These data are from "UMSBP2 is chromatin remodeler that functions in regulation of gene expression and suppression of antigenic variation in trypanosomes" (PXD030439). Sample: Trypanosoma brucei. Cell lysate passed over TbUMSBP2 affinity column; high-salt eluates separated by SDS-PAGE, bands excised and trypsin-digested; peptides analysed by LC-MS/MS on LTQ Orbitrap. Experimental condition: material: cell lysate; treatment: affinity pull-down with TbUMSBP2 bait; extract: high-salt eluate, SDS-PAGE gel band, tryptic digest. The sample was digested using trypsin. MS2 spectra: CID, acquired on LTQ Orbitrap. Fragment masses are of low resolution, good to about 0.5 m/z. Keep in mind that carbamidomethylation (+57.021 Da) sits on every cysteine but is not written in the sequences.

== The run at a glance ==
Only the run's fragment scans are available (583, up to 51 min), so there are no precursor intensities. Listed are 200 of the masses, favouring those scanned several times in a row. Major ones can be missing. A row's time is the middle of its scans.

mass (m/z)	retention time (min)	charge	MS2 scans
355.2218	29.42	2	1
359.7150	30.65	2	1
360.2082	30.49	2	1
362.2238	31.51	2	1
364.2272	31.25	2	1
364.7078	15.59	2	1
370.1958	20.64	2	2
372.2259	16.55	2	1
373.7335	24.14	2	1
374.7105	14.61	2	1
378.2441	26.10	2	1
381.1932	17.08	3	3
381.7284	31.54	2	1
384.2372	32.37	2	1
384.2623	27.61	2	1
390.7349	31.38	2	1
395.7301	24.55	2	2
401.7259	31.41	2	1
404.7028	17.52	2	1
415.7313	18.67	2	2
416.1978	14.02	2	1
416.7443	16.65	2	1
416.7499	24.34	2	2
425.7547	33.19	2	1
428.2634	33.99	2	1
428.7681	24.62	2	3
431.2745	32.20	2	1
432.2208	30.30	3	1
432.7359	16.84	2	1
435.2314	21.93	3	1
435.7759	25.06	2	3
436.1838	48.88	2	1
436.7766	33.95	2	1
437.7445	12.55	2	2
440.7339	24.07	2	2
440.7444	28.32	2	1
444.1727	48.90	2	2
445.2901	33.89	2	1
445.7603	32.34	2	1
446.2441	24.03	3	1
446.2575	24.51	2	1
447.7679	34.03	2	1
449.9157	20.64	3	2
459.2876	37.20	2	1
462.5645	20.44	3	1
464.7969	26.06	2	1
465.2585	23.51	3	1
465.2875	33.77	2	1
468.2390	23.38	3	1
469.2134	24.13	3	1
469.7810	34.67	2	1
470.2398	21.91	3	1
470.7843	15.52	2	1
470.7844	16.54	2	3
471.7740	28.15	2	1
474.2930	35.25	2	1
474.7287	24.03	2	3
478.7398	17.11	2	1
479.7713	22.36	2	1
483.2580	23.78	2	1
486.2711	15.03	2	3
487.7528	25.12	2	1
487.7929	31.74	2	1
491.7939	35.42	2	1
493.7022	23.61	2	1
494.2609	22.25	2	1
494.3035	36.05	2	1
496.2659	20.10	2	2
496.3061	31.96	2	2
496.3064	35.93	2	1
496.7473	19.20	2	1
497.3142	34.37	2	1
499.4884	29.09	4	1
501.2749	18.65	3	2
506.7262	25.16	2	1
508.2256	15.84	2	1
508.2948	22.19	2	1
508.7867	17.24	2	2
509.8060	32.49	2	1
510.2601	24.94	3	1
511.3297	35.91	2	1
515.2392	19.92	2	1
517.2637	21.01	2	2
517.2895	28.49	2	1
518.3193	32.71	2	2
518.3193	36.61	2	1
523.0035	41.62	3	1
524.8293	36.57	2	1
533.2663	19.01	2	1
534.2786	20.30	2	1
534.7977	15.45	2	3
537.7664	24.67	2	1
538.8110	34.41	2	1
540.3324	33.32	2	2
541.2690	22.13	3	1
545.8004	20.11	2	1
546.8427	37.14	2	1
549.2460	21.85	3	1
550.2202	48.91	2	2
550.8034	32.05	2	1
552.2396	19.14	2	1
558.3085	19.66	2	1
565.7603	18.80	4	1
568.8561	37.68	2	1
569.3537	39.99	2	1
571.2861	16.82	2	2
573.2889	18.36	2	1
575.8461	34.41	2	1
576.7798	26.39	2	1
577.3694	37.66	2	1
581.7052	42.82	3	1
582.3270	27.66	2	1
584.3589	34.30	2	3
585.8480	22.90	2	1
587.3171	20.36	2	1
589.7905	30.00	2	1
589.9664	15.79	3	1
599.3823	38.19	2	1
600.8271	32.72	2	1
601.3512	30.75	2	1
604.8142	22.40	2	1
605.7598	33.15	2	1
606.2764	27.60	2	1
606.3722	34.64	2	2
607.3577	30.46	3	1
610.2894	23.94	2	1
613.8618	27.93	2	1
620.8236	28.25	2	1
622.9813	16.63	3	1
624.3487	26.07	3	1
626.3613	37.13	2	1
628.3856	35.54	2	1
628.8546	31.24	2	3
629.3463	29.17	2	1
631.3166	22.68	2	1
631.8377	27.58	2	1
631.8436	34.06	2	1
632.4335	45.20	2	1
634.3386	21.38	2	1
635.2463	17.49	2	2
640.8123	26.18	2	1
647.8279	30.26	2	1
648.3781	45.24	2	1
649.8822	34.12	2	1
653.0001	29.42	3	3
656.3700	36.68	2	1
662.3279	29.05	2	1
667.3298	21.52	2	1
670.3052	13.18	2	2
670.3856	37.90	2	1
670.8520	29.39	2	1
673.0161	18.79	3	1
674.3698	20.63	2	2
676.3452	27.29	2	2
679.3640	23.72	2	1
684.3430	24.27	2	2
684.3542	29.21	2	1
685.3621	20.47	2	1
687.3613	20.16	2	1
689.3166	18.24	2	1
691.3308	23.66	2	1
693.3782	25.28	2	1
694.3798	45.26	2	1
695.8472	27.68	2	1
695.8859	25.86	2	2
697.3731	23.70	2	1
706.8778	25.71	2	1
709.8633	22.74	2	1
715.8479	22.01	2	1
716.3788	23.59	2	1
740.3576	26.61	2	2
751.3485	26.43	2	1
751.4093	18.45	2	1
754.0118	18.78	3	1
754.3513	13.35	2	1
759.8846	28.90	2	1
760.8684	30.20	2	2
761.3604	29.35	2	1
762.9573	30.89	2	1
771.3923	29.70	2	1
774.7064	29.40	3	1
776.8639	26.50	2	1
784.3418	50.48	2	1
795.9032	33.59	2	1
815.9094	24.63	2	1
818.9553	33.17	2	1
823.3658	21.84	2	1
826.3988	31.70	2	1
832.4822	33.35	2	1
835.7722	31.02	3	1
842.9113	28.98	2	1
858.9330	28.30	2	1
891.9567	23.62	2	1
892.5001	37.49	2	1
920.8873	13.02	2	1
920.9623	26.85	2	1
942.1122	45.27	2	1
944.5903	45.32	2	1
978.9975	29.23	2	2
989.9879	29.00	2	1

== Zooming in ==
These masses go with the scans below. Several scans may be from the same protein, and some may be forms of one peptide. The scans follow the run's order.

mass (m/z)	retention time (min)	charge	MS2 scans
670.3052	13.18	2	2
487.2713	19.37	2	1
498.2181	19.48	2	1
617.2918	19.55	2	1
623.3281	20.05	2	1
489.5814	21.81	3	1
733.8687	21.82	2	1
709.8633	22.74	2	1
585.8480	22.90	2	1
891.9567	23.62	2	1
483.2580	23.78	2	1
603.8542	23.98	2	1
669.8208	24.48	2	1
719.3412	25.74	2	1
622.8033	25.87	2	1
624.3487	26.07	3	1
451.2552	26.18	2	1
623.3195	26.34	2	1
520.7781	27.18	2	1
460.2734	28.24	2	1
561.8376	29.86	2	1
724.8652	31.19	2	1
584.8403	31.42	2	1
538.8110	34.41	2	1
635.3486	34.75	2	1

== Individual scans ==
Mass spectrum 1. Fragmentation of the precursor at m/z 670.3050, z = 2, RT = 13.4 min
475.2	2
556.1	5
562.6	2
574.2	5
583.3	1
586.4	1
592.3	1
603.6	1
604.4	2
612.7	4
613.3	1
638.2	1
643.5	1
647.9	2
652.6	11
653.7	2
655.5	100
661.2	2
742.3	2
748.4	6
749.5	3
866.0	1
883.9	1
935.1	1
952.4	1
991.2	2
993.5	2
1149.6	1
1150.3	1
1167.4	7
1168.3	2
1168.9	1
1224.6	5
Sequences that fit: not identified

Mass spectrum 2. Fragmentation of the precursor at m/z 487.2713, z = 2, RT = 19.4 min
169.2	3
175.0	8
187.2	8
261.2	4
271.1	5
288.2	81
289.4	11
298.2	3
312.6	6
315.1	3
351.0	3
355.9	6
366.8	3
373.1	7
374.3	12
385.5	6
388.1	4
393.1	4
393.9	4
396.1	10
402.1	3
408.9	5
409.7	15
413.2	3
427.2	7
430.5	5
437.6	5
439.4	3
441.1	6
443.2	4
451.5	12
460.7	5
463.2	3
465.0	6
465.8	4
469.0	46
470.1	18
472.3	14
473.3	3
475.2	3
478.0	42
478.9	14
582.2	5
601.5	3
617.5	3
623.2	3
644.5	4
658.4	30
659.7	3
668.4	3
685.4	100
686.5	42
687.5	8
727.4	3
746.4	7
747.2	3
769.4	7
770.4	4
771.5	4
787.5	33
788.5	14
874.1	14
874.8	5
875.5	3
Sequences that fit:
- VSEGVQLGGK (99%)
From: Trans-sialidase (Tb07.25D22.110, Q57XJ2)
Ion assignments:
* 685.4 = a7
* 288.2 = a3
* 478.0 = prec-18(2+)
* 787.5 = y8
* 658.4 = y7
* 472.3 = b5
* 788.5 = y8 M+1
* 374.3 = y4
* 187.2 = b2
* 582.2 = b6-18
* 261.2 = y3
* 601.5 = y6
* 298.2 = b3-18
* 473.3 = b5 M+1
* 169.2 = b2-18

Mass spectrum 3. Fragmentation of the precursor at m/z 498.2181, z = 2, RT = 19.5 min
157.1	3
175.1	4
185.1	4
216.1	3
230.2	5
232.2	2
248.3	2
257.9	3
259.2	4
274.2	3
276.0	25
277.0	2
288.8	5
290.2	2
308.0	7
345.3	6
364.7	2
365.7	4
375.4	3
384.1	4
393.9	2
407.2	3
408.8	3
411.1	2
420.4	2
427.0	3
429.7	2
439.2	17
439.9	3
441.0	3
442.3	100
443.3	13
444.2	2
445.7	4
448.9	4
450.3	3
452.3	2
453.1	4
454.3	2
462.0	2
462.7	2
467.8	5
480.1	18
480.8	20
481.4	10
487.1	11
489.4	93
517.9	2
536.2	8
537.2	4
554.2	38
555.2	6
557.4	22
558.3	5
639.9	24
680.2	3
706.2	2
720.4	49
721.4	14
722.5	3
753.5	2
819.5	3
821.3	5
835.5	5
Sequences that fit:
- CDYDPAVR (99%)
From: Flagellar attachment zone protein 1 conserved domain-containing protein (Tb09.160.1160, Q38FS0)
Ion assignments:
* 442.3 = y4
* 489.4 = prec-18(2+)
* 720.4 = y6
* 554.2 = b4
* 276.0 = b2
* 557.4 = y5
* 439.2 = b3
* 721.4 = y6 M+1
* 443.3 = y4 M+1
* 536.2 = b4-18
* 555.2 = b4 M+1
* 345.3 = y3
* 821.3 = b7
* 835.5 = y7
* 558.3 = y5 M+1
* 537.2 = b4-18 M+1
* 175.1 = y1
* 274.2 = y2
* 157.1 = y1-18
* 411.1 = a3

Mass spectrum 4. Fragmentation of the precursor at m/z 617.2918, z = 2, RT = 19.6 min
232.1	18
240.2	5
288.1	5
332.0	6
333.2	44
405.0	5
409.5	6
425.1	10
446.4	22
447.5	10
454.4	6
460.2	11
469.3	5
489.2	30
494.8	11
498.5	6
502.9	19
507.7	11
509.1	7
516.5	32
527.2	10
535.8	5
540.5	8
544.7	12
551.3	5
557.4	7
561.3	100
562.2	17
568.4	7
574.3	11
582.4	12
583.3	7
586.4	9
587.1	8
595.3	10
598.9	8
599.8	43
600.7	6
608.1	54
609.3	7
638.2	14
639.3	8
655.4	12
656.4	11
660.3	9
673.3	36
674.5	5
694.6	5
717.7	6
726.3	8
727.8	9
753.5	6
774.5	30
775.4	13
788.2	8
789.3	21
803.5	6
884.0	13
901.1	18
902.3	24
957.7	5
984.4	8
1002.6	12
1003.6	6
Sequences that fit:
- SDEQNVDLTGR (99%)
From: DM10 domain-containing protein (Tb11.47.0006, Q387A9)
Ion assignments:
* 561.3 = y5
* 608.1 = prec-18(2+)
* 333.2 = y3
* 673.3 = b6
* 516.5 = y9(2+)
* 774.5 = y7
* 902.3 = y8
* 446.4 = y4
* 232.1 = y2
* 562.2 = y5 M+1
* 775.4 = y7 M+1
* 1002.6 = b9
* 655.4 = b6-18
* 574.3 = b5
* 460.2 = b4
* 660.3 = y6
* 984.4 = b9-18
* 788.2 = b7
* 332.0 = b3
* 1003.6 = b9 M+1
* 674.5 = b6 M+1

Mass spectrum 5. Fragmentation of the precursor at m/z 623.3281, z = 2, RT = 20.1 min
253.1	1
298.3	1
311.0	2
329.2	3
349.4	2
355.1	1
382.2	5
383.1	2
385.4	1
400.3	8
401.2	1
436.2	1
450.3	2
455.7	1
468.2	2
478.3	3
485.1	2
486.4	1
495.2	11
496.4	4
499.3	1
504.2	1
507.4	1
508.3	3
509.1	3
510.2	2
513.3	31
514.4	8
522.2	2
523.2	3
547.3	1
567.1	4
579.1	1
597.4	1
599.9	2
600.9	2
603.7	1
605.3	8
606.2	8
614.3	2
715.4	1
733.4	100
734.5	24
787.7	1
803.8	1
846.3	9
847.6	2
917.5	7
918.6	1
Sequences that fit:
- LSQALPEGTSSR (99%)
From: cysteine--tRNA ligase (Tb06.3A7.350, Q585F2)
Ion assignments:
* 733.4 = y7
* 513.3 = b5
* 734.5 = y7 M+1
* 495.2 = b5-18
* 846.3 = y8
* 514.4 = b5 M+1
* 400.3 = b4
* 917.5 = y9
* 382.2 = b4-18
* 329.2 = b3
* 523.2 = y10(2+)
* 614.3 = prec-18(2+)
* 918.6 = y9 M+1
* 401.2 = b4 M+1

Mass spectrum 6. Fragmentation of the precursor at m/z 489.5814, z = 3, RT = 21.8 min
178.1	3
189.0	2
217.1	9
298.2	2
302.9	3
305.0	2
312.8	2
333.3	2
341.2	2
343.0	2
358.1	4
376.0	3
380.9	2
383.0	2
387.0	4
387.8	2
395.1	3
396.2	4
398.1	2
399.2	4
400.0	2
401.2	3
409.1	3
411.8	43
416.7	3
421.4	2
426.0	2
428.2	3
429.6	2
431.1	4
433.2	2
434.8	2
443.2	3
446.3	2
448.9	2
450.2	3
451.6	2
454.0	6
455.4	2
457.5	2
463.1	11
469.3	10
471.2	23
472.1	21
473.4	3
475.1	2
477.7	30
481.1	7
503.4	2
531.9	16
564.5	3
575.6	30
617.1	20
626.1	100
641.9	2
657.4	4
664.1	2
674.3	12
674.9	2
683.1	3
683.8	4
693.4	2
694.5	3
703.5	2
Sequences that fit:
- TDTSGVNVEGGFRK (99%)
From: Trans-sialidase (Tb07.25D22.110, Q57XJ2)
Ion assignments:
* 626.1 = y12(2+)
* 411.8 = y12-18(3+)
* 575.6 = y11(2+)
* 531.9 = y10(2+)
* 674.3 = y13-18(2+)
* 217.1 = b2
* 564.5 = y5

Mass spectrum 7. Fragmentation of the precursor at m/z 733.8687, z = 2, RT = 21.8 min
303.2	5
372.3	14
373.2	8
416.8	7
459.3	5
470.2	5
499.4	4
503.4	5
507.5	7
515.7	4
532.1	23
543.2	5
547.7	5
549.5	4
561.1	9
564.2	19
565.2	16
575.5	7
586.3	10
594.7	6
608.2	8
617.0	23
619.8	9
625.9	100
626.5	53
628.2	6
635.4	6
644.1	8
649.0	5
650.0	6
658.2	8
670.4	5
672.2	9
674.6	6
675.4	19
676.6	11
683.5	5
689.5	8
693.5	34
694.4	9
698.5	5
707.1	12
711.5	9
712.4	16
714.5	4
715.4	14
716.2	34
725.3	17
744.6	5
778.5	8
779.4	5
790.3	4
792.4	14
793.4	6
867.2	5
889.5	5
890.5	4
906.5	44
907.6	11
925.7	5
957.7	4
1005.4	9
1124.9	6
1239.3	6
Same neutral mass as scan 6, at another charge and at about the same time. The peaks in common include scan 6's y5, y10(2+) and y12(2+).
Sequences that fit:
- TDTSGVNVEGGFRK (99%)
From: Trans-sialidase (Tb07.25D22.110, Q57XJ2)
Ion assignments:
* 625.9 = y12(2+)
* 906.5 = y8
* 693.5 = y6
* 532.1 = y10(2+)
* 617.0 = y12-18(2+)
* 564.2 = y5
* 675.4 = b7 or y6-18
* 792.4 = y7
* 907.6 = y8 M+1
* 561.1 = b6
* 1005.4 = y9
* 694.4 = y6 M+1
* 658.2 = b7-17
* 793.4 = y7 M+1
* 503.4 = y9(2+)
* 543.2 = b6-18
* 303.2 = y2

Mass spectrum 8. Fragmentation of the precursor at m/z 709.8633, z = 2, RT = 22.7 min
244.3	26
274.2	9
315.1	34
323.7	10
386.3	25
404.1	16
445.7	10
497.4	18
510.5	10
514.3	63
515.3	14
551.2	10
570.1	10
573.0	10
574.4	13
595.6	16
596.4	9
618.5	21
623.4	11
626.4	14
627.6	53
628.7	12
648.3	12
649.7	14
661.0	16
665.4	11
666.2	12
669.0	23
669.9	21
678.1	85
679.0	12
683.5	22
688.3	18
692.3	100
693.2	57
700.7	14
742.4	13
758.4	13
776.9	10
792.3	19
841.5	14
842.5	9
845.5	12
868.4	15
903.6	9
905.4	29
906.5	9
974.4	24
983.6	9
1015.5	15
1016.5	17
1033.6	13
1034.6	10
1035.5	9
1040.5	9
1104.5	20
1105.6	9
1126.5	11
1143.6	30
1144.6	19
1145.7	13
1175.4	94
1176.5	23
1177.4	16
Sequences that fit:
- M(ox)QQM(ox)QLLQAAPK (99%)
From: Eukaryotic translation initiation factor 3 subunit A (Tb07.2F2.320, Q57VK2)
Ion assignments:
* 1175.4 = b10
* 514.3 = y5
* 627.6 = y6
* 315.1 = y3
* 1143.6 = y10
* 905.4 = b7
* 244.3 = y2
* 386.3 = y4
* 1176.5 = b10 M+1
* 1104.5 = b9
* 792.3 = b6
* 1144.6 = y10 M+1
* 1016.5 = b8-17
* 404.1 = b3
* 1015.5 = y9
* 868.4 = y8
* 515.3 = y5 M+1
* 700.7 = prec-18(2+)
* 1033.6 = b8
* 628.7 = y6 M+1
* 1034.6 = b8 M+1
* 551.2 = b4
* 906.5 = b7 M+1
* 1105.6 = b9 M+1

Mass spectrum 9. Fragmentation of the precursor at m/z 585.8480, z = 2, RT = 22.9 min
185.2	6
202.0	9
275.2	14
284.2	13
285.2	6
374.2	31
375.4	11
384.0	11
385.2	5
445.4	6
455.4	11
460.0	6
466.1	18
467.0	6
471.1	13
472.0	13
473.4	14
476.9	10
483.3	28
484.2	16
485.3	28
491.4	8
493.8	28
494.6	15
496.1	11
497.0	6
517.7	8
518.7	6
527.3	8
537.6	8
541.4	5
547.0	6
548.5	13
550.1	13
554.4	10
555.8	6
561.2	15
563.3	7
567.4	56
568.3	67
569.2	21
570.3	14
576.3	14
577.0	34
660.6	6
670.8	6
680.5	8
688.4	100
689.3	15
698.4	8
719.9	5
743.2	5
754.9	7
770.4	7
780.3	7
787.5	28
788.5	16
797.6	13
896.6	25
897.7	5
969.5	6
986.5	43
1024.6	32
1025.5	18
Sequences that fit:
- AIAQVSQVVQK (99%)
From: Eukaryotic translation initiation factor 3 subunit A (Tb07.2F2.320, Q57VK2)
Ion assignments:
* 688.4 = y6
* 986.5 = y9
* 577.0 = prec-18(2+)
* 1024.6 = b10
* 374.2 = y3
* 787.5 = y7
* 493.8 = y9(2+)
* 483.3 = b5
* 896.6 = b9
* 1025.5 = b10 M+1
* 788.5 = y7 M+1
* 689.3 = y6 M+1
* 275.2 = y2
* 473.4 = y4
* 797.6 = b8
* 375.4 = y3 M+1
* 698.4 = b7
* 680.5 = b7-18
* 185.2 = b2
* 969.5 = y9-17
* 541.4 = y10-18(2+)

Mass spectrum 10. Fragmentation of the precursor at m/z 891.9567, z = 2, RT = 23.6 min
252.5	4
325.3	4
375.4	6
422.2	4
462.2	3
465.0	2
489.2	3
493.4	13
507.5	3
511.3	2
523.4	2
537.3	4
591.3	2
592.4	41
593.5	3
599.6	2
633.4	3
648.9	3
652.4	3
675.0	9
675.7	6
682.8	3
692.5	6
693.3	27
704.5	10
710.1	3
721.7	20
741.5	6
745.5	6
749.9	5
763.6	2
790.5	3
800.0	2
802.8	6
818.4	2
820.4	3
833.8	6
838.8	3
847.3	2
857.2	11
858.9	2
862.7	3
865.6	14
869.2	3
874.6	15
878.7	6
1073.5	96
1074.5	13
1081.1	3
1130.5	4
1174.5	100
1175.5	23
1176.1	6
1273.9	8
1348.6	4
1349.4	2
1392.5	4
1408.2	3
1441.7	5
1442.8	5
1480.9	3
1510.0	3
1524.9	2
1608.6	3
Sequences that fit:
- ANVGPAVTPASNAEEVTR (99%)
From: Bloodstream-specific protein 2 (BS2, P12865)
Ion assignments:
* 1174.5 = y11
* 1073.5 = y10
* 592.4 = b7-17
* 693.3 = b8-17
* 1175.5 = y11 M+1
* 721.7 = y14(2+)
* 1074.5 = y10 M+1
* 493.4 = b6-17
* 704.5 = y6
* 1273.9 = y12
* 878.7 = b10
* 375.4 = y3
* 692.5 = b8-18
* 1441.7 = y14
* 749.9 = y15(2+)
* 1442.8 = y14 M+1
* 537.3 = y10(2+)
* 325.3 = b4-17
* 422.2 = b5-17
* 593.5 = b7-17 M+1
* 633.4 = y5
* 1480.9 = y15-18
* 818.4 = y7
* 591.3 = b7-18

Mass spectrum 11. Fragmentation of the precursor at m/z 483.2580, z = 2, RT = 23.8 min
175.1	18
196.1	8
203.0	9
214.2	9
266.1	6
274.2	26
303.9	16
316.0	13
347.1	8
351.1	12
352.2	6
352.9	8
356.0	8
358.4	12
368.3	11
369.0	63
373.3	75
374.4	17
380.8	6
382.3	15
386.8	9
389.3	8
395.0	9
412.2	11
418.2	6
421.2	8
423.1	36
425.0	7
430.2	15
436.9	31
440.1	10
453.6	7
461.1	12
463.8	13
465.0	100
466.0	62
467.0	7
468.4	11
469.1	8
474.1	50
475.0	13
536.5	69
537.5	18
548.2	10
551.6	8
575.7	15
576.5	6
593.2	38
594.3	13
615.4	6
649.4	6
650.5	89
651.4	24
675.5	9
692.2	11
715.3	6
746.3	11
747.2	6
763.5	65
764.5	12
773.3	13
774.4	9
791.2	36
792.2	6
Sequences that fit:
- SDINYVVR (99%)
From: DM10 domain-containing protein (Tb11.47.0006, Q387A9)
Ion assignments:
* 650.5 = y5
* 373.3 = y3
* 536.5 = y4
* 763.5 = y6
* 474.1 = prec-18(2+)
* 593.2 = b5
* 791.2 = b7
* 274.2 = y2
* 651.4 = y5 M+1
* 175.1 = y1 or a2
* 537.5 = y4 M+1
* 374.4 = y3 M+1
* 430.2 = b4
* 382.3 = y6(2+)
* 594.3 = b5 M+1
* 316.0 = b3
* 764.5 = y6 M+1
* 412.2 = b4-18
* 692.2 = b6
* 203.0 = b2
* 792.2 = b7 M+1

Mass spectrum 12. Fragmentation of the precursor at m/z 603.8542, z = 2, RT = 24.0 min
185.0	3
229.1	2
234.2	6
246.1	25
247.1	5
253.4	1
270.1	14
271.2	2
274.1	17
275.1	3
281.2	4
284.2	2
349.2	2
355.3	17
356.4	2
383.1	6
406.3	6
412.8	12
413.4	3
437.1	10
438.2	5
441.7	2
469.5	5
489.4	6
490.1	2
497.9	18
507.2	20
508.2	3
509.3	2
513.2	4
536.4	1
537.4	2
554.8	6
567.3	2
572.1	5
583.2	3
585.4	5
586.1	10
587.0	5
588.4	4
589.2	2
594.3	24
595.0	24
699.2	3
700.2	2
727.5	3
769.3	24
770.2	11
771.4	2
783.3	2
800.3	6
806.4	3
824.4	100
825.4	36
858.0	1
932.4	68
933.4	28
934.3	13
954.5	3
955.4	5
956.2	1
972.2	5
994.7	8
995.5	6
Sequences that fit:
- VIGLPTSQHVR (98%)
From: Flagellar attachment zone protein 1 conserved domain-containing protein (Tb09.160.1160, Q38FS0)
Ion assignments:
* 824.4 = y7
* 825.4 = y7 M+1
* 595.0 = prec-18(2+)
* 497.9 = y9(2+)
* 274.1 = y2
* 355.3 = a4 or y6-18(2+)
* 270.1 = b3
* 412.8 = y7(2+)
* 994.7 = y9
* 383.1 = b4
* 727.5 = y6
* 806.4 = y7-18
* 185.0 = a2

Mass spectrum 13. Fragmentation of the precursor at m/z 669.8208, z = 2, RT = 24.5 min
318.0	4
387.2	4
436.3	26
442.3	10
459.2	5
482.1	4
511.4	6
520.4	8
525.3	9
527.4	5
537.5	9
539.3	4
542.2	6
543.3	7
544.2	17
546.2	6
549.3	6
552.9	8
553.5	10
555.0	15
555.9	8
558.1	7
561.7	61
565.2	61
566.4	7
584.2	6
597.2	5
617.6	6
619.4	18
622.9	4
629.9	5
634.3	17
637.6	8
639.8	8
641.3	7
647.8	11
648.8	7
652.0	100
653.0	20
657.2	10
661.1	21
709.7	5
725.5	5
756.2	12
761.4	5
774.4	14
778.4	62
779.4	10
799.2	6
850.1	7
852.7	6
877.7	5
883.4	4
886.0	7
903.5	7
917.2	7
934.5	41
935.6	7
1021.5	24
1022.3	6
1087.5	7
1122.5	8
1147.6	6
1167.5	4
Compared with scan 6, the neutral mass is about 128.10 Da lighter. Shifted by that mass, divided by the ion's charge: scan 6's y5 to 436.3 (y4 here), y11(2+) to 511.4 (y10(2+) here), y12(2+) to 561.7 (y11(2+) here).
Sequences that fit:
- TDTSGVNVEGGFR (99%)
From: Trans-sialidase (Tb07.25D22.110, Q57XJ2)
Ion assignments:
* 778.4 = y7
* 561.7 = y11(2+)
* 565.2 = y5
* 934.5 = y9
* 436.3 = y4
* 1021.5 = y10
* 661.1 = prec-18(2+)
* 619.4 = y12(2+)
* 774.4 = b8
* 779.4 = y7 M+1
* 552.9 = y11-18(2+)
* 1122.5 = y11
* 903.5 = b9
* 566.4 = y5 M+1
* 935.6 = y9 M+1
* 543.3 = b6-18
* 511.4 = y10(2+)
* 761.4 = y7-17
* 387.2 = b4-18
* 318.0 = b3

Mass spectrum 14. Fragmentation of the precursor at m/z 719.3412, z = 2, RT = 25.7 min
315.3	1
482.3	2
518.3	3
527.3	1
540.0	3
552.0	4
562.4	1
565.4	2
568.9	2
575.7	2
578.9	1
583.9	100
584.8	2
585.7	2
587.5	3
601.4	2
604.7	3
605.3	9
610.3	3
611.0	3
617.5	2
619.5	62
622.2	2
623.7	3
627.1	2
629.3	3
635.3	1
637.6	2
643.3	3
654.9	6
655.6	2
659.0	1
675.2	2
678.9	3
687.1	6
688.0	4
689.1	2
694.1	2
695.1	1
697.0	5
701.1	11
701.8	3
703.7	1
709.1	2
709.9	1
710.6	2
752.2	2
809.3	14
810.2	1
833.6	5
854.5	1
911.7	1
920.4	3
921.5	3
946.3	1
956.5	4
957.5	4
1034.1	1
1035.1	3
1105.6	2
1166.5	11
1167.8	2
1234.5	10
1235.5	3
Sequences that fit:
- AEAPLM(ox)GFSNAEGK (99%)
From: Trans-sialidase (Tb07.25D22.110, Q57XJ2)
Ion assignments:
* 583.9 = y11(2+)
* 619.5 = y12(2+)
* 809.3 = y8
* 1166.5 = y11
* 1234.5 = b12
* 605.3 = y6
* 956.5 = y9
* 610.3 = y12-18(2+)
* 629.3 = b6
* 920.4 = b9
* 518.3 = y5
* 1235.5 = b12 M+1
* 810.2 = y8 M+1

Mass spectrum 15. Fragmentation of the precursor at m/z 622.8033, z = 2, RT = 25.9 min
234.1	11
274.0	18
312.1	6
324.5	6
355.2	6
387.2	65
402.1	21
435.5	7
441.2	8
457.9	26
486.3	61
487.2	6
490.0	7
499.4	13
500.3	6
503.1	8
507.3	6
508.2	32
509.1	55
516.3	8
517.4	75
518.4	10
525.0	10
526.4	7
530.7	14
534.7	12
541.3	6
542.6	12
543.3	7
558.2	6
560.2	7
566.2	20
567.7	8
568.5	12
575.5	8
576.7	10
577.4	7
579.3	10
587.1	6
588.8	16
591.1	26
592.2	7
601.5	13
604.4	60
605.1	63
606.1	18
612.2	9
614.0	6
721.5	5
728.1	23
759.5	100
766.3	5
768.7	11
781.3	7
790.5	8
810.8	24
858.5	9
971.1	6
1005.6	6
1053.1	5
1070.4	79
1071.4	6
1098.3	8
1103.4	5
Sequences that fit:
- (pyro)-QQM(ox)VELDQVR (99%)
From: Flagellar attachment zone protein 1 conserved domain-containing protein (Tb09.160.1160, Q38FS0)
Ion assignments:
* 759.5 = y6
* 1070.4 = b9
* 517.4 = y4
* 387.2 = b3
* 486.3 = b4
* 728.1 = b6
* 402.1 = y3
* 274.0 = y2
* 499.4 = y4-18
* 518.4 = y4 M+1
* 858.5 = y7
* 1071.4 = b9 M+1
* 1005.6 = y8
* 614.0 = prec-18(2+)
* 487.2 = b4 M+1

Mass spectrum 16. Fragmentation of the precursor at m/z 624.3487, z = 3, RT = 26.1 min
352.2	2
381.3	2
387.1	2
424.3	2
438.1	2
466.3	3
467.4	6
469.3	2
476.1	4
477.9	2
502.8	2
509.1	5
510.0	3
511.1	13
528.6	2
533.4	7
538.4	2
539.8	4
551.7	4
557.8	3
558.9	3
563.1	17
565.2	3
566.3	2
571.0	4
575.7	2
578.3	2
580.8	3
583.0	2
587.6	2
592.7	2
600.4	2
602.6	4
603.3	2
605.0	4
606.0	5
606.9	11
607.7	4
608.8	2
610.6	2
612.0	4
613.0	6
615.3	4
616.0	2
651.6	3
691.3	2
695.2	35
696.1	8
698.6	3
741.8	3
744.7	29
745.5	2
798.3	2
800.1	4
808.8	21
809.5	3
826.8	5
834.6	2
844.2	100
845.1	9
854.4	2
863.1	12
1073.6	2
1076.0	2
Sequences that fit:
- AIAQVSQVVQKDQSLEK (99%)
From: Eukaryotic translation initiation factor 3 subunit A (Tb07.2F2.320, Q57VK2)
Ion assignments:
* 844.2 = y15(2+)
* 695.2 = y12(2+)
* 744.7 = y13(2+)
* 808.8 = y14(2+)
* 563.1 = y15(3+)
* 863.1 = b16(2+)
* 466.3 = b5-17

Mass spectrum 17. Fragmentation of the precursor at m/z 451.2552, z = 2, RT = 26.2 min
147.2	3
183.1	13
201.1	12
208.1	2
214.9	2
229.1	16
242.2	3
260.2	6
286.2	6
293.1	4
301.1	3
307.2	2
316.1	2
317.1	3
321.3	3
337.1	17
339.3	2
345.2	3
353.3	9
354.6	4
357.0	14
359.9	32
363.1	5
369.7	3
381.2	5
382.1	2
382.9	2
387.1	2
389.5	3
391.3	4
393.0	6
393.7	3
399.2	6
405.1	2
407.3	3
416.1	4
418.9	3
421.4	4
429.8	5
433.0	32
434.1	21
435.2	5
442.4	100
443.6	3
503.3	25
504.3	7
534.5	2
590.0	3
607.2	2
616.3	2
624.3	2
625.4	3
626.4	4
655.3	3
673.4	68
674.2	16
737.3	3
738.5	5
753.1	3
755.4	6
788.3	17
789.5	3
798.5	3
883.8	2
Sequences that fit:
- LDGLNELK (99%)
From: Flagellar attachment zone protein 1 conserved domain-containing protein (Tb09.160.1160, Q38FS0)
Ion assignments:
* 442.4 = prec-18(2+)
* 673.4 = y6
* 503.3 = y4
* 788.3 = y7
* 337.1 = y6(2+)
* 229.1 = b2
* 674.2 = y6 M+1
* 201.1 = a2
* 504.3 = y4 M+1
* 399.2 = b4
* 755.4 = b7
* 286.2 = b3
* 260.2 = y2
* 381.2 = b4-18
* 737.3 = b7-18
* 147.2 = y1
* 242.2 = y2-18
* 655.3 = y6-18
* 789.5 = y7 M+1
* 616.3 = y5
* 624.3 = b6-18

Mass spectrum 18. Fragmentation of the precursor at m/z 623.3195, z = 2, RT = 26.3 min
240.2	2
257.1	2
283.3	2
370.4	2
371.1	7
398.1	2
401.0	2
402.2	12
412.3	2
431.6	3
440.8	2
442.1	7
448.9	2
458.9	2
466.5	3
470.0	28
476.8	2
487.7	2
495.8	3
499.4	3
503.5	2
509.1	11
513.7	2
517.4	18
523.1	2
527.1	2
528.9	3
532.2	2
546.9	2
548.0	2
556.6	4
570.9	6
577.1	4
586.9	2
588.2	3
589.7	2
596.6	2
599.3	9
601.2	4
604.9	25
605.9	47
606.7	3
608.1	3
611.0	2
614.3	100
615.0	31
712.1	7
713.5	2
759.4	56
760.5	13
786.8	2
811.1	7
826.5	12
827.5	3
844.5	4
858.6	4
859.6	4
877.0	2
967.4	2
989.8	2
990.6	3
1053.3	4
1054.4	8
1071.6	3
Relative to scan 15, this peptide measures about 1.03 Da heavier. Recurring here: that scan's y3, y4, y6 and y7.
Sequences that fit:
- QQMVELDQVR (99%)
From: Flagellar attachment zone protein 1 conserved domain-containing protein (Tb09.160.1160, Q38FS0)
Ion assignments:
* 614.3 = prec-18(2+)
* 759.4 = y6
* 517.4 = y4
* 760.5 = y6 M+1
* 826.5 = b7-18
* 402.2 = y3
* 599.3 = b5-17
* 1054.4 = b9-17
* 858.6 = y7
* 844.5 = b7
* 499.4 = y4-18
* 1071.6 = b9
* 240.2 = b2-17

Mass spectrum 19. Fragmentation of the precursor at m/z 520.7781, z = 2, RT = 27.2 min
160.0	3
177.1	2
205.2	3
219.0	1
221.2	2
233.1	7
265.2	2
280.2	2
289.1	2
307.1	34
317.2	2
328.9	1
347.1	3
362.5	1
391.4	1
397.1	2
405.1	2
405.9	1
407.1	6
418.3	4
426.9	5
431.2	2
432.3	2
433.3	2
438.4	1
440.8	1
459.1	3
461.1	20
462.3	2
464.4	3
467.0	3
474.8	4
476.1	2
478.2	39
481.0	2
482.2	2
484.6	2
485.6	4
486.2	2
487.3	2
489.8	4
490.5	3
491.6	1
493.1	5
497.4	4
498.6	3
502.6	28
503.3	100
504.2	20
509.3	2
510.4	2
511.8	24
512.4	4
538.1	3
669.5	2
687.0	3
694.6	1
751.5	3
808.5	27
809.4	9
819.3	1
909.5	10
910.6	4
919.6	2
Sequences that fit:
- MTGGYITLGK (99%)
From: Trans-sialidase (Tb07.25D22.110, Q57XJ2)
Ion assignments:
* 808.5 = y8
* 511.8 = prec-18(2+)
* 909.5 = y9
* 809.4 = y8 M+1
* 233.1 = b2
* 418.3 = y4
* 910.6 = y9 M+1
* 751.5 = y7
* 347.1 = b4
* 205.2 = a2
* 510.4 = b5
* 317.2 = y3

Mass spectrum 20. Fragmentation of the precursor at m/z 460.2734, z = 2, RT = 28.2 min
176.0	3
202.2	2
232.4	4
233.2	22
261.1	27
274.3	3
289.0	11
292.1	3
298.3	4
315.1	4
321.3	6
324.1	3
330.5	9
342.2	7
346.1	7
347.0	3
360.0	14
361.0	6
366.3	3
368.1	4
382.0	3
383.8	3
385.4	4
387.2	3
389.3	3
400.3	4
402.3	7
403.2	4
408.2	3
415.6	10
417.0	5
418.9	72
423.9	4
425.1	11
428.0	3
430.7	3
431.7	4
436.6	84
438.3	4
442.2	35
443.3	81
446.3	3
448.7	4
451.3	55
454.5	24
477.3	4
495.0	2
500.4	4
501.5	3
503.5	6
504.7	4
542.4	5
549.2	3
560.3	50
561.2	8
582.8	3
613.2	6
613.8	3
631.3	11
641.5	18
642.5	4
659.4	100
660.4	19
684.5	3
Sequences that fit:
- LFVGTIGGR (99%)
From: Trans sialidase, putative (Tb05.29K2.440, Q57VW9)
Ion assignments:
* 659.4 = y7
* 451.3 = prec-18(2+)
* 560.3 = y6
* 261.1 = b2
* 233.2 = a2
* 660.4 = y7 M+1
* 360.0 = b3
* 631.3 = b6
* 289.0 = y3
* 330.5 = y7(2+)
* 561.2 = y6 M+1
* 402.3 = y4
* 342.2 = b3-18

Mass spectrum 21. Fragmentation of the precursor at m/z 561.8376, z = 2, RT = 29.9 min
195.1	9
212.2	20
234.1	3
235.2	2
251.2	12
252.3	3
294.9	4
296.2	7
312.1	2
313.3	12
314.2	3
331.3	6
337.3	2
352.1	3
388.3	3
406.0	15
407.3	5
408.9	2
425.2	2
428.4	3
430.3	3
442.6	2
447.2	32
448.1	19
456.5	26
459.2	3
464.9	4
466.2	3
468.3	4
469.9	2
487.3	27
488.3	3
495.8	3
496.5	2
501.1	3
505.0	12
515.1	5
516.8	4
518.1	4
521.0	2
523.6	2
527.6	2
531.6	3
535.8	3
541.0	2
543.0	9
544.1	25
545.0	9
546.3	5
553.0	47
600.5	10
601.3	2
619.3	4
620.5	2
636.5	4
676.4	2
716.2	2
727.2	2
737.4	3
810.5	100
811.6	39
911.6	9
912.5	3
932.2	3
Sequences that fit:
- NPTPLLGVGVR (99%)
From: Trans sialidase, putative (Tb05.29K2.440, Q57VW9)
Ion assignments:
* 810.5 = y8
* 553.0 = prec-18(2+)
* 811.6 = y8 M+1
* 487.3 = y5
* 456.5 = y9(2+)
* 212.2 = b2
* 406.0 = y8(2+)
* 505.0 = y10(2+)
* 313.3 = b3 or y3-18
* 600.5 = y6
* 195.1 = b2-17
* 911.6 = y9
* 296.2 = b3-17
* 331.3 = y3
* 619.3 = b6-17
* 636.5 = b6
* 912.5 = y9 M+1
* 488.3 = y5 M+1
* 430.3 = y4
* 601.3 = y6 M+1
* 620.5 = b6-17 M+1

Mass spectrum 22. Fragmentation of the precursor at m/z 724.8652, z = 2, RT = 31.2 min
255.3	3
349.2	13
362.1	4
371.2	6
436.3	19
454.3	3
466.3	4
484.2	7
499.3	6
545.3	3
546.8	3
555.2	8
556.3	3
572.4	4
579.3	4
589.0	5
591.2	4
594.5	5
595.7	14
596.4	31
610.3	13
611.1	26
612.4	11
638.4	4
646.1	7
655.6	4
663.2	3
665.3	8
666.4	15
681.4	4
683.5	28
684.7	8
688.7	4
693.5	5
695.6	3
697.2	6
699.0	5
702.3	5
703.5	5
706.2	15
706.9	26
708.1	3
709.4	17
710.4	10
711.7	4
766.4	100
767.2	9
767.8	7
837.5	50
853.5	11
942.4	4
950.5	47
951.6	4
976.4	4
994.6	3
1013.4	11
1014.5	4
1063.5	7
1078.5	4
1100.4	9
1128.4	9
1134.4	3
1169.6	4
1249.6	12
Sequences that fit:
- AQDALLAGLCSSSR (99%)
From: Trans-sialidase (Tb07.25D22.110, Q57XJ2)
Ion assignments:
* 766.4 = y7
* 837.5 = y8
* 950.5 = y9
* 596.4 = y5
* 683.5 = b7
* 436.3 = y4
* 709.4 = y6
* 666.4 = b7-17
* 349.2 = y3
* 1249.6 = y12
* 853.5 = b9
* 1013.4 = b10
* 612.4 = b6
* 767.2 = y7 M+1
* 665.3 = b7-18
* 1063.5 = y10
* 499.3 = b5
* 594.5 = b6-18
* 1169.6 = b12-18
* 579.3 = y5-17
* 1014.5 = b10 M+1
* 951.6 = y9 M+1

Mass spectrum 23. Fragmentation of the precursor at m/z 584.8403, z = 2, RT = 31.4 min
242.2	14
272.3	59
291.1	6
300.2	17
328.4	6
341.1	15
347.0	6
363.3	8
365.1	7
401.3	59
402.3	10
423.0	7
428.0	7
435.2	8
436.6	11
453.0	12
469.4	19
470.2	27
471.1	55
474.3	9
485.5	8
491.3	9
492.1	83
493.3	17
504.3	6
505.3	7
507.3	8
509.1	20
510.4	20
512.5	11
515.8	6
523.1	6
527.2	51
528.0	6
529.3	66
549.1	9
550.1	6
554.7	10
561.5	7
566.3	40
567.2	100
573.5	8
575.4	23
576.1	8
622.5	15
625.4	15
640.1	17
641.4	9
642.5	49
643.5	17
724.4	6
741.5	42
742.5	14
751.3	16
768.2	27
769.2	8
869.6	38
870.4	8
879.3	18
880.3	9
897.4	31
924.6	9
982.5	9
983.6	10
Sequences that fit:
- SVLQVLQEPR (99%)
From: Retrotransposon hot spot (RHS) protein, putative retrotransposon hot spot protein 1 (RHS1), putative (TB927.1.220, Q8IFI0)
Ion assignments:
* 492.1 = y8(2+)
* 529.3 = y4
* 272.3 = y2 or a3
* 401.3 = y3
* 527.2 = b5
* 642.5 = y5
* 741.5 = y6
* 869.6 = y7
* 897.4 = b8
* 510.4 = b5-17
* 643.5 = y5 M+1
* 300.2 = b3
* 625.4 = y5-17
* 622.5 = b6-18
* 742.5 = y6 M+1
* 402.3 = y3 M+1
* 982.5 = y8
* 576.1 = prec-18(2+)
* 724.4 = y6-17

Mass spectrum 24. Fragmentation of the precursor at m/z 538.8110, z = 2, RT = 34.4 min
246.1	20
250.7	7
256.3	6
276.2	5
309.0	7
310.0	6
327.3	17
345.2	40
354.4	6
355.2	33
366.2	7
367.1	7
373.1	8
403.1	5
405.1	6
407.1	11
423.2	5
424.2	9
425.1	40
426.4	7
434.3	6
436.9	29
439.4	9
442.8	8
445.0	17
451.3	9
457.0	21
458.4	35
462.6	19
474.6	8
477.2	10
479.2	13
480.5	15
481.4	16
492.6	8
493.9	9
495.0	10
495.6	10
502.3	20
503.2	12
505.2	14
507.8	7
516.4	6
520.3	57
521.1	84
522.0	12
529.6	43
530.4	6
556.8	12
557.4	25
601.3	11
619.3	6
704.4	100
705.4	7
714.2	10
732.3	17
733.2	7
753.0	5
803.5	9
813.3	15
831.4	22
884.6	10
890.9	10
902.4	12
Sequences that fit:
- ADSVFVLVAR (99%)
From: Trans-sialidase (Tb07.25D22.110, Q57XJ2)
Ion assignments:
* 704.4 = y6
* 520.3 = b5
* 529.6 = prec-18(2+)
* 345.2 = y3
* 458.4 = y4
* 355.2 = b4-18
* 557.4 = y5
* 831.4 = b8
* 502.3 = b5-18
* 246.1 = y2 or a3
* 327.3 = y3-18
* 732.3 = b7
* 902.4 = b9
* 601.3 = b6-18
* 803.5 = y7
* 373.1 = b4
* 705.4 = y6 M+1
* 733.2 = b7 M+1
* 619.3 = b6

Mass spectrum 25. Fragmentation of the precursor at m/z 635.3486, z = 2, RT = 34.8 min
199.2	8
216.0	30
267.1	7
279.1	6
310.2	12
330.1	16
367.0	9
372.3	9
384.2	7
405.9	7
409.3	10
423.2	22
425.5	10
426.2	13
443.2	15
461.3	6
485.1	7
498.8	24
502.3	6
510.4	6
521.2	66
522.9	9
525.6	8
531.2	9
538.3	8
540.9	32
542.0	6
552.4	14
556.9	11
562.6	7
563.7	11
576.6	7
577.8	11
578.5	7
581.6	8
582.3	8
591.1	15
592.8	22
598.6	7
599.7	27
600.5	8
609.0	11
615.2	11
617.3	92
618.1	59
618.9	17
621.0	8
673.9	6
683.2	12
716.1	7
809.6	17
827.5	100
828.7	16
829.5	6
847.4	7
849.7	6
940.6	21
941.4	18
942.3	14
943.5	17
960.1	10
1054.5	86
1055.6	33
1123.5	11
Sequences that fit:
- SQNLGSFILYK (99%)
From: Retrotransposon hot spot (RHS) protein, putative (3B10.75, Q584N4)
Ion assignments:
* 827.5 = y7
* 1054.5 = y9
* 1055.6 = y9 M+1
* 216.0 = b2
* 423.2 = y3
* 940.6 = y8
* 943.5 = b9-17
* 330.1 = b3
* 828.7 = y7 M+1
* 443.2 = b4
* 426.2 = b4-17
* 683.2 = y5
* 310.2 = y2
* 1123.5 = b10
* 199.2 = b2-17
* 847.4 = b8

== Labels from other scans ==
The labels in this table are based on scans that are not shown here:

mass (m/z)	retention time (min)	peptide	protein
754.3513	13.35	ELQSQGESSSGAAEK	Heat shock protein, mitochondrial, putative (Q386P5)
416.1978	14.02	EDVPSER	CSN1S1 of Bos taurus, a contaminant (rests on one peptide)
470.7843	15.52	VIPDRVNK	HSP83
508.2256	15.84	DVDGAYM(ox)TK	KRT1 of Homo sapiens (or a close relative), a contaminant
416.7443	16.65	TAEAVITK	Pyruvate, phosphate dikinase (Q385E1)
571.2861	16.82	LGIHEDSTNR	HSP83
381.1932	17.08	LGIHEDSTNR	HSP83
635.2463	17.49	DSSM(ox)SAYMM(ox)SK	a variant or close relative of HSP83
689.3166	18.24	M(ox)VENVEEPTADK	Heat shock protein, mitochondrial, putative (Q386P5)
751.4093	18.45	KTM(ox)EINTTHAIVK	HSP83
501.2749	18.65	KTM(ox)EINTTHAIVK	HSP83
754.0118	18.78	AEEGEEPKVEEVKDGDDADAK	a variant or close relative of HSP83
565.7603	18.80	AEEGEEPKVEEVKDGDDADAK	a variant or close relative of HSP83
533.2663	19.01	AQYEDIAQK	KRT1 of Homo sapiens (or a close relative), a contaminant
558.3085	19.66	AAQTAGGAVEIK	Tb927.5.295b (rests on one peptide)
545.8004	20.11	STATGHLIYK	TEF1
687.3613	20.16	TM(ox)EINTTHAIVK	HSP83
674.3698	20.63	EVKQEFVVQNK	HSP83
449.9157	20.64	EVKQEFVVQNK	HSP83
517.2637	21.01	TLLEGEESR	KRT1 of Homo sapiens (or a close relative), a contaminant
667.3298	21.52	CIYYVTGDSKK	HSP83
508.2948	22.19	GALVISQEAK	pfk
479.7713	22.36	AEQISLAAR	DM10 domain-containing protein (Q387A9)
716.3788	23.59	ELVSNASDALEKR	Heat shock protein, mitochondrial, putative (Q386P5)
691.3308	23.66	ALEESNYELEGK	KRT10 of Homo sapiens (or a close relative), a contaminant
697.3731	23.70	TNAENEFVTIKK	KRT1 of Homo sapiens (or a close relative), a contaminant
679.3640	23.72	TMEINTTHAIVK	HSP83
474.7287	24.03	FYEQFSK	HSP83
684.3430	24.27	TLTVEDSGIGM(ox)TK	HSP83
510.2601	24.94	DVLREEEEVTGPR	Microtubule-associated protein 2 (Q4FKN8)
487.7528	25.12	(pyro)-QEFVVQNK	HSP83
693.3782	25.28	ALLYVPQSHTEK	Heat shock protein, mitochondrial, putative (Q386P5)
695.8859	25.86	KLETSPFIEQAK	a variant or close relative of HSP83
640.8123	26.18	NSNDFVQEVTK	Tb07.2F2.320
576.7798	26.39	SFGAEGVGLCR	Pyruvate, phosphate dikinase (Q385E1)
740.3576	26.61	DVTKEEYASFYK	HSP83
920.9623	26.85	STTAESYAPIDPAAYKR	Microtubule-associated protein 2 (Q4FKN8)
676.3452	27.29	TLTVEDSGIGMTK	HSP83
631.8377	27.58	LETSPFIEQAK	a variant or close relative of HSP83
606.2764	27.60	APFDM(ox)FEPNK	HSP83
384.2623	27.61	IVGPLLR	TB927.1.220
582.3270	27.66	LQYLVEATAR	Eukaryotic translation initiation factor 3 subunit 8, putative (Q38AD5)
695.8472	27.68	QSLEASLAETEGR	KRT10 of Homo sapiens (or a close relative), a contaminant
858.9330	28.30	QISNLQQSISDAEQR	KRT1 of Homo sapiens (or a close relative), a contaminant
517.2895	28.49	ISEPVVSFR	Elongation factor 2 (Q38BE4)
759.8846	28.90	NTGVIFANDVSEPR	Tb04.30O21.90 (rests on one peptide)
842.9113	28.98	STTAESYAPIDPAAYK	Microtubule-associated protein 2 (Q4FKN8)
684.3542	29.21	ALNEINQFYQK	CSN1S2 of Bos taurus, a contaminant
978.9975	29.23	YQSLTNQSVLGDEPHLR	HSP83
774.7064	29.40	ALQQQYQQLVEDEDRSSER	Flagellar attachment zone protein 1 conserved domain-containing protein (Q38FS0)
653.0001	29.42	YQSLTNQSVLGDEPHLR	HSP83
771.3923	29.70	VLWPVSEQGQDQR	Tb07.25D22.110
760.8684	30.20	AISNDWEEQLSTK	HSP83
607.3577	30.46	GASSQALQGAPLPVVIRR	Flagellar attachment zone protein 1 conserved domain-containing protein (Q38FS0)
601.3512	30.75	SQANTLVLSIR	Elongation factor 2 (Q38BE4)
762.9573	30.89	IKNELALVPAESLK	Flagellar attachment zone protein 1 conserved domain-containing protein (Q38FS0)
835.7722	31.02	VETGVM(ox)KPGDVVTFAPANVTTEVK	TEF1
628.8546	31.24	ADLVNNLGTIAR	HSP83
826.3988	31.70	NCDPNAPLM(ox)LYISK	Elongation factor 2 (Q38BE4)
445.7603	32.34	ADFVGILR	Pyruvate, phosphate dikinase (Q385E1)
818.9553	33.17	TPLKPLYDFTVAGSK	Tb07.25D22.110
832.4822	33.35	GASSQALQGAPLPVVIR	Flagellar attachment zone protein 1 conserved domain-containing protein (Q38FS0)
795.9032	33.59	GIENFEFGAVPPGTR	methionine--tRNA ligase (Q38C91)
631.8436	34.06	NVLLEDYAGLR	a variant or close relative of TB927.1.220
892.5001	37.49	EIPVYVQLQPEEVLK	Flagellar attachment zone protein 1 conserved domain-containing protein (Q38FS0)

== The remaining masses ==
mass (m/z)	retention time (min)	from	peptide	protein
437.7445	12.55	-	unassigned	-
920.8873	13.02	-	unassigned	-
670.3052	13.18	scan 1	unassigned	-
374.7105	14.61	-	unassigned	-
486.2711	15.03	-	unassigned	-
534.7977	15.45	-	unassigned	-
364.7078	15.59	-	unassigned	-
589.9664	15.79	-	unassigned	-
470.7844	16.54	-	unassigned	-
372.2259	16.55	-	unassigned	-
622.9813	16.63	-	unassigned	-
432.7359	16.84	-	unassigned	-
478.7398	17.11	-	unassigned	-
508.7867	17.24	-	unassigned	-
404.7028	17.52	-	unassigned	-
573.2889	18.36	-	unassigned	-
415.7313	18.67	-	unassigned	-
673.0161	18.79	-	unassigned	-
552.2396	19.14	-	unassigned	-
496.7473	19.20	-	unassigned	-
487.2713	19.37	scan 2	VSEGVQLGGK	Tb07.25D22.110
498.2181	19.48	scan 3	CDYDPAVR	Flagellar attachment zone protein 1 conserved domain-containing protein (Q38FS0)
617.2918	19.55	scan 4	SDEQNVDLTGR	DM10 domain-containing protein (Q387A9)
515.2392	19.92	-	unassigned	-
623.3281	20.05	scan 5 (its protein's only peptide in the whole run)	LSQALPEGTSSR	Tb06.3A7.350 (rests on one peptide)
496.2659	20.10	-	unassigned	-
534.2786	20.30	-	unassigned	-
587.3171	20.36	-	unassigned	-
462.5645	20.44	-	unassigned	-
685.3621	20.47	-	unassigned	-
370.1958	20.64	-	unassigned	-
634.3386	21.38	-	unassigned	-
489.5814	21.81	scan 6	TDTSGVNVEGGFRK	Tb07.25D22.110
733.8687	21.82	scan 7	TDTSGVNVEGGFRK	Tb07.25D22.110
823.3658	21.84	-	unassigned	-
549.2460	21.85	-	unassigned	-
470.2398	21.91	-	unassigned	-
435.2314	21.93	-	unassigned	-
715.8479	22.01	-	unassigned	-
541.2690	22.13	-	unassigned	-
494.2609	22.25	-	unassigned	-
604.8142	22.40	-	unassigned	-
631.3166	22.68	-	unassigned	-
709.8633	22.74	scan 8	M(ox)QQM(ox)QLLQAAPK	Tb07.2F2.320
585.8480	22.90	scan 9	AIAQVSQVVQK	Tb07.2F2.320
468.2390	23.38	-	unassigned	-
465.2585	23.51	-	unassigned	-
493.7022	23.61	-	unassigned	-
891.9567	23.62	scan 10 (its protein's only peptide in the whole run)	ANVGPAVTPASNAEEVTR	BS2 (rests on one peptide)
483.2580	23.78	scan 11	SDINYVVR	DM10 domain-containing protein (Q387A9)
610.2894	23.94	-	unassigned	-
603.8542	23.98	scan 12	VIGLPTSQHVR	Flagellar attachment zone protein 1 conserved domain-containing protein (Q38FS0)
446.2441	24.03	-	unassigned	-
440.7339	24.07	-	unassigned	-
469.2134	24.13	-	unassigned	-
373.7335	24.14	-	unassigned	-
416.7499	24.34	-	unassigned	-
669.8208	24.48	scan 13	TDTSGVNVEGGFR	Tb07.25D22.110
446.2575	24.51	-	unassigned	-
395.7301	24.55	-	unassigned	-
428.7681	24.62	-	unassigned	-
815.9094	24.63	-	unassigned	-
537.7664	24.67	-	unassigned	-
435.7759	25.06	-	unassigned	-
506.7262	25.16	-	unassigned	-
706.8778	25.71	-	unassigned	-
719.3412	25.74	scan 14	AEAPLM(ox)GFSNAEGK	Tb07.25D22.110
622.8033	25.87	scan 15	(pyro)-QQM(ox)VELDQVR	Flagellar attachment zone protein 1 conserved domain-containing protein (Q38FS0)
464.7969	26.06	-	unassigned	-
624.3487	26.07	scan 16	AIAQVSQVVQKDQSLEK	Tb07.2F2.320
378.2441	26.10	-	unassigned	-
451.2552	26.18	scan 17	LDGLNELK	Flagellar attachment zone protein 1 conserved domain-containing protein (Q38FS0)
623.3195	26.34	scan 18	QQMVELDQVR	Flagellar attachment zone protein 1 conserved domain-containing protein (Q38FS0)
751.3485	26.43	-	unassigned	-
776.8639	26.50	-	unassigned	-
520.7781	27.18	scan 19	MTGGYITLGK	Tb07.25D22.110
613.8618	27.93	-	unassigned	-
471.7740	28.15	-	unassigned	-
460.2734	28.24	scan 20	LFVGTIGGR	Tb05.29K2.440
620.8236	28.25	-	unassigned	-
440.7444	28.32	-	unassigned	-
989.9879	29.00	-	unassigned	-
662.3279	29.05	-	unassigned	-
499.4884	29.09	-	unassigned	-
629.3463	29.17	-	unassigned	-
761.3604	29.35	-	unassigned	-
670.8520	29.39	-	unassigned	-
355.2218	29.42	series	probably an ethoxylated polymer, one of a series 44.026 Da apart in neutral mass	-
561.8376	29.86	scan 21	NPTPLLGVGVR	Tb05.29K2.440
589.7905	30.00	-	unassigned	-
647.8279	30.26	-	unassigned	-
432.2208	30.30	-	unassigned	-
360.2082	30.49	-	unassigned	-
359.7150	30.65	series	probably an ethoxylated polymer, one of a series 44.026 Da apart in neutral mass	-
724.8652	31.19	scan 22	AQDALLAGLCSSSR	Tb07.25D22.110
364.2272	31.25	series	probably an ethoxylated polymer, one of a series 44.026 Da apart in neutral mass	-
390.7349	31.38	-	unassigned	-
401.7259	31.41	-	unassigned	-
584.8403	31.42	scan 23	SVLQVLQEPR	TB927.1.220
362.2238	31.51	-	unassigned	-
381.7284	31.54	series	probably an ethoxylated polymer, one of a series 44.026 Da apart in neutral mass	-
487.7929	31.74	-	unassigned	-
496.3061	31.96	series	probably an ethoxylated polymer, one of a series 44.026 Da apart in neutral mass	-
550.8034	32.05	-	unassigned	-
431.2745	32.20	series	probably an ethoxylated polymer, one of a series 44.026 Da apart in neutral mass	-
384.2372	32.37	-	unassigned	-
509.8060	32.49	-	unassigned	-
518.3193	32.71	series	probably an ethoxylated polymer, one of a series 44.026 Da apart in neutral mass	-
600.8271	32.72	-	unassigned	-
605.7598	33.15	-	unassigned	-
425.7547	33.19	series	probably an ethoxylated polymer, one of a series 44.026 Da apart in neutral mass	-
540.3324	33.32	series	probably an ethoxylated polymer, one of a series 44.026 Da apart in neutral mass	-
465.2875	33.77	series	probably an ethoxylated polymer, one of a series 44.026 Da apart in neutral mass	-
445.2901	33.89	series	probably an ethoxylated polymer, one of a series 44.026 Da apart in neutral mass	-
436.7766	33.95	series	probably an ethoxylated polymer, one of a series 44.026 Da apart in neutral mass	-
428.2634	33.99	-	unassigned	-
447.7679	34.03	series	probably an ethoxylated polymer, one of a series 44.026 Da apart in neutral mass	-
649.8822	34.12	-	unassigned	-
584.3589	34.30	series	probably an ethoxylated polymer, one of a series 44.026 Da apart in neutral mass	-
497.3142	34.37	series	probably an ethoxylated polymer, one of a series 44.026 Da apart in neutral mass	-
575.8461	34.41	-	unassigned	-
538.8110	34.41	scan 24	ADSVFVLVAR	Tb07.25D22.110
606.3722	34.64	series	probably an ethoxylated polymer, one of a series 44.026 Da apart in neutral mass	-
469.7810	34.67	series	probably an ethoxylated polymer, one of a series 44.026 Da apart in neutral mass	-
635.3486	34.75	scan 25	SQNLGSFILYK	3B10.75
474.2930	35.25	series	probably an ethoxylated polymer, one of a series 44.026 Da apart in neutral mass	-
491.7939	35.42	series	probably an ethoxylated polymer, one of a series 44.026 Da apart in neutral mass	-
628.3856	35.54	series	probably an ethoxylated polymer, one of a series 44.026 Da apart in neutral mass	-
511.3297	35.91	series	probably an ethoxylated polymer, one of a series 44.026 Da apart in neutral mass	-
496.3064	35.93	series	probably an ethoxylated polymer, one of a series 44.026 Da apart in neutral mass	-
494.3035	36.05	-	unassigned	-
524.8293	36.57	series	probably an ethoxylated polymer, one of a series 44.026 Da apart in neutral mass	-
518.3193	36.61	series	probably an ethoxylated polymer, one of a series 44.026 Da apart in neutral mass	-
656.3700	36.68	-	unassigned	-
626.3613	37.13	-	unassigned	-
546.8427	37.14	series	probably an ethoxylated polymer, one of a series 44.026 Da apart in neutral mass	-
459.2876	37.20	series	probably an ethoxylated polymer, one of a series 44.026 Da apart in neutral mass	-
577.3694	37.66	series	probably an ethoxylated polymer, one of a series 44.026 Da apart in neutral mass	-
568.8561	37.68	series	probably an ethoxylated polymer, one of a series 44.026 Da apart in neutral mass	-
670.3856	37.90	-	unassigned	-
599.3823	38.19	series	probably an ethoxylated polymer, one of a series 44.026 Da apart in neutral mass	-
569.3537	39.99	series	probably an ethoxylated polymer, one of a series 44.026 Da apart in neutral mass	-
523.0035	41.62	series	probably an ethoxylated polymer, one of a series 44.026 Da apart in neutral mass	-
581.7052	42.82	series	probably an ethoxylated polymer, one of a series 44.026 Da apart in neutral mass	-
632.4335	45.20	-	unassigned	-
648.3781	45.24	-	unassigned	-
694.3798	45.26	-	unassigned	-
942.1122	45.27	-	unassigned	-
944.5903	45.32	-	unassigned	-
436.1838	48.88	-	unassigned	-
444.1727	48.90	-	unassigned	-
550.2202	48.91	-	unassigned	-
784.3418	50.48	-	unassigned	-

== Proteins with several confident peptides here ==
- Scans 2, 6, 7, 13, 14, 19, 22 and 24: 7 peptides of Trans-sialidase (Tb07.25D22.110, Q57XJ2). These scans cover residues 102-111, 202-211, 347-360, 503-516, 561-570 and 609-622 of its 771 residues.
- Scans 3, 12, 15, 17 and 18: 4 peptides of Flagellar attachment zone protein 1 conserved domain-containing protein (Tb09.160.1160, Q38FS0). These scans cover residues 32-42, 73-80, 120-129 and 627-634 of its 757 residues.
- Scans 4 and 11: 2 peptides of DM10 domain-containing protein (Tb11.47.0006, Q387A9). These scans cover residues 83-93 and 523-530 of its 752 residues.
- Scans 8, 9 and 16: 3 peptides of Eukaryotic translation initiation factor 3 subunit A (Tb07.2F2.320, Q57VK2). These scans cover residues 384-395 and 417-433 of its 762 residues.
- Scans 20 and 21: 2 peptides of Trans sialidase, putative (Tb05.29K2.440, Q57VW9). These scans cover residues 189-197 and 548-558 of its 775 residues.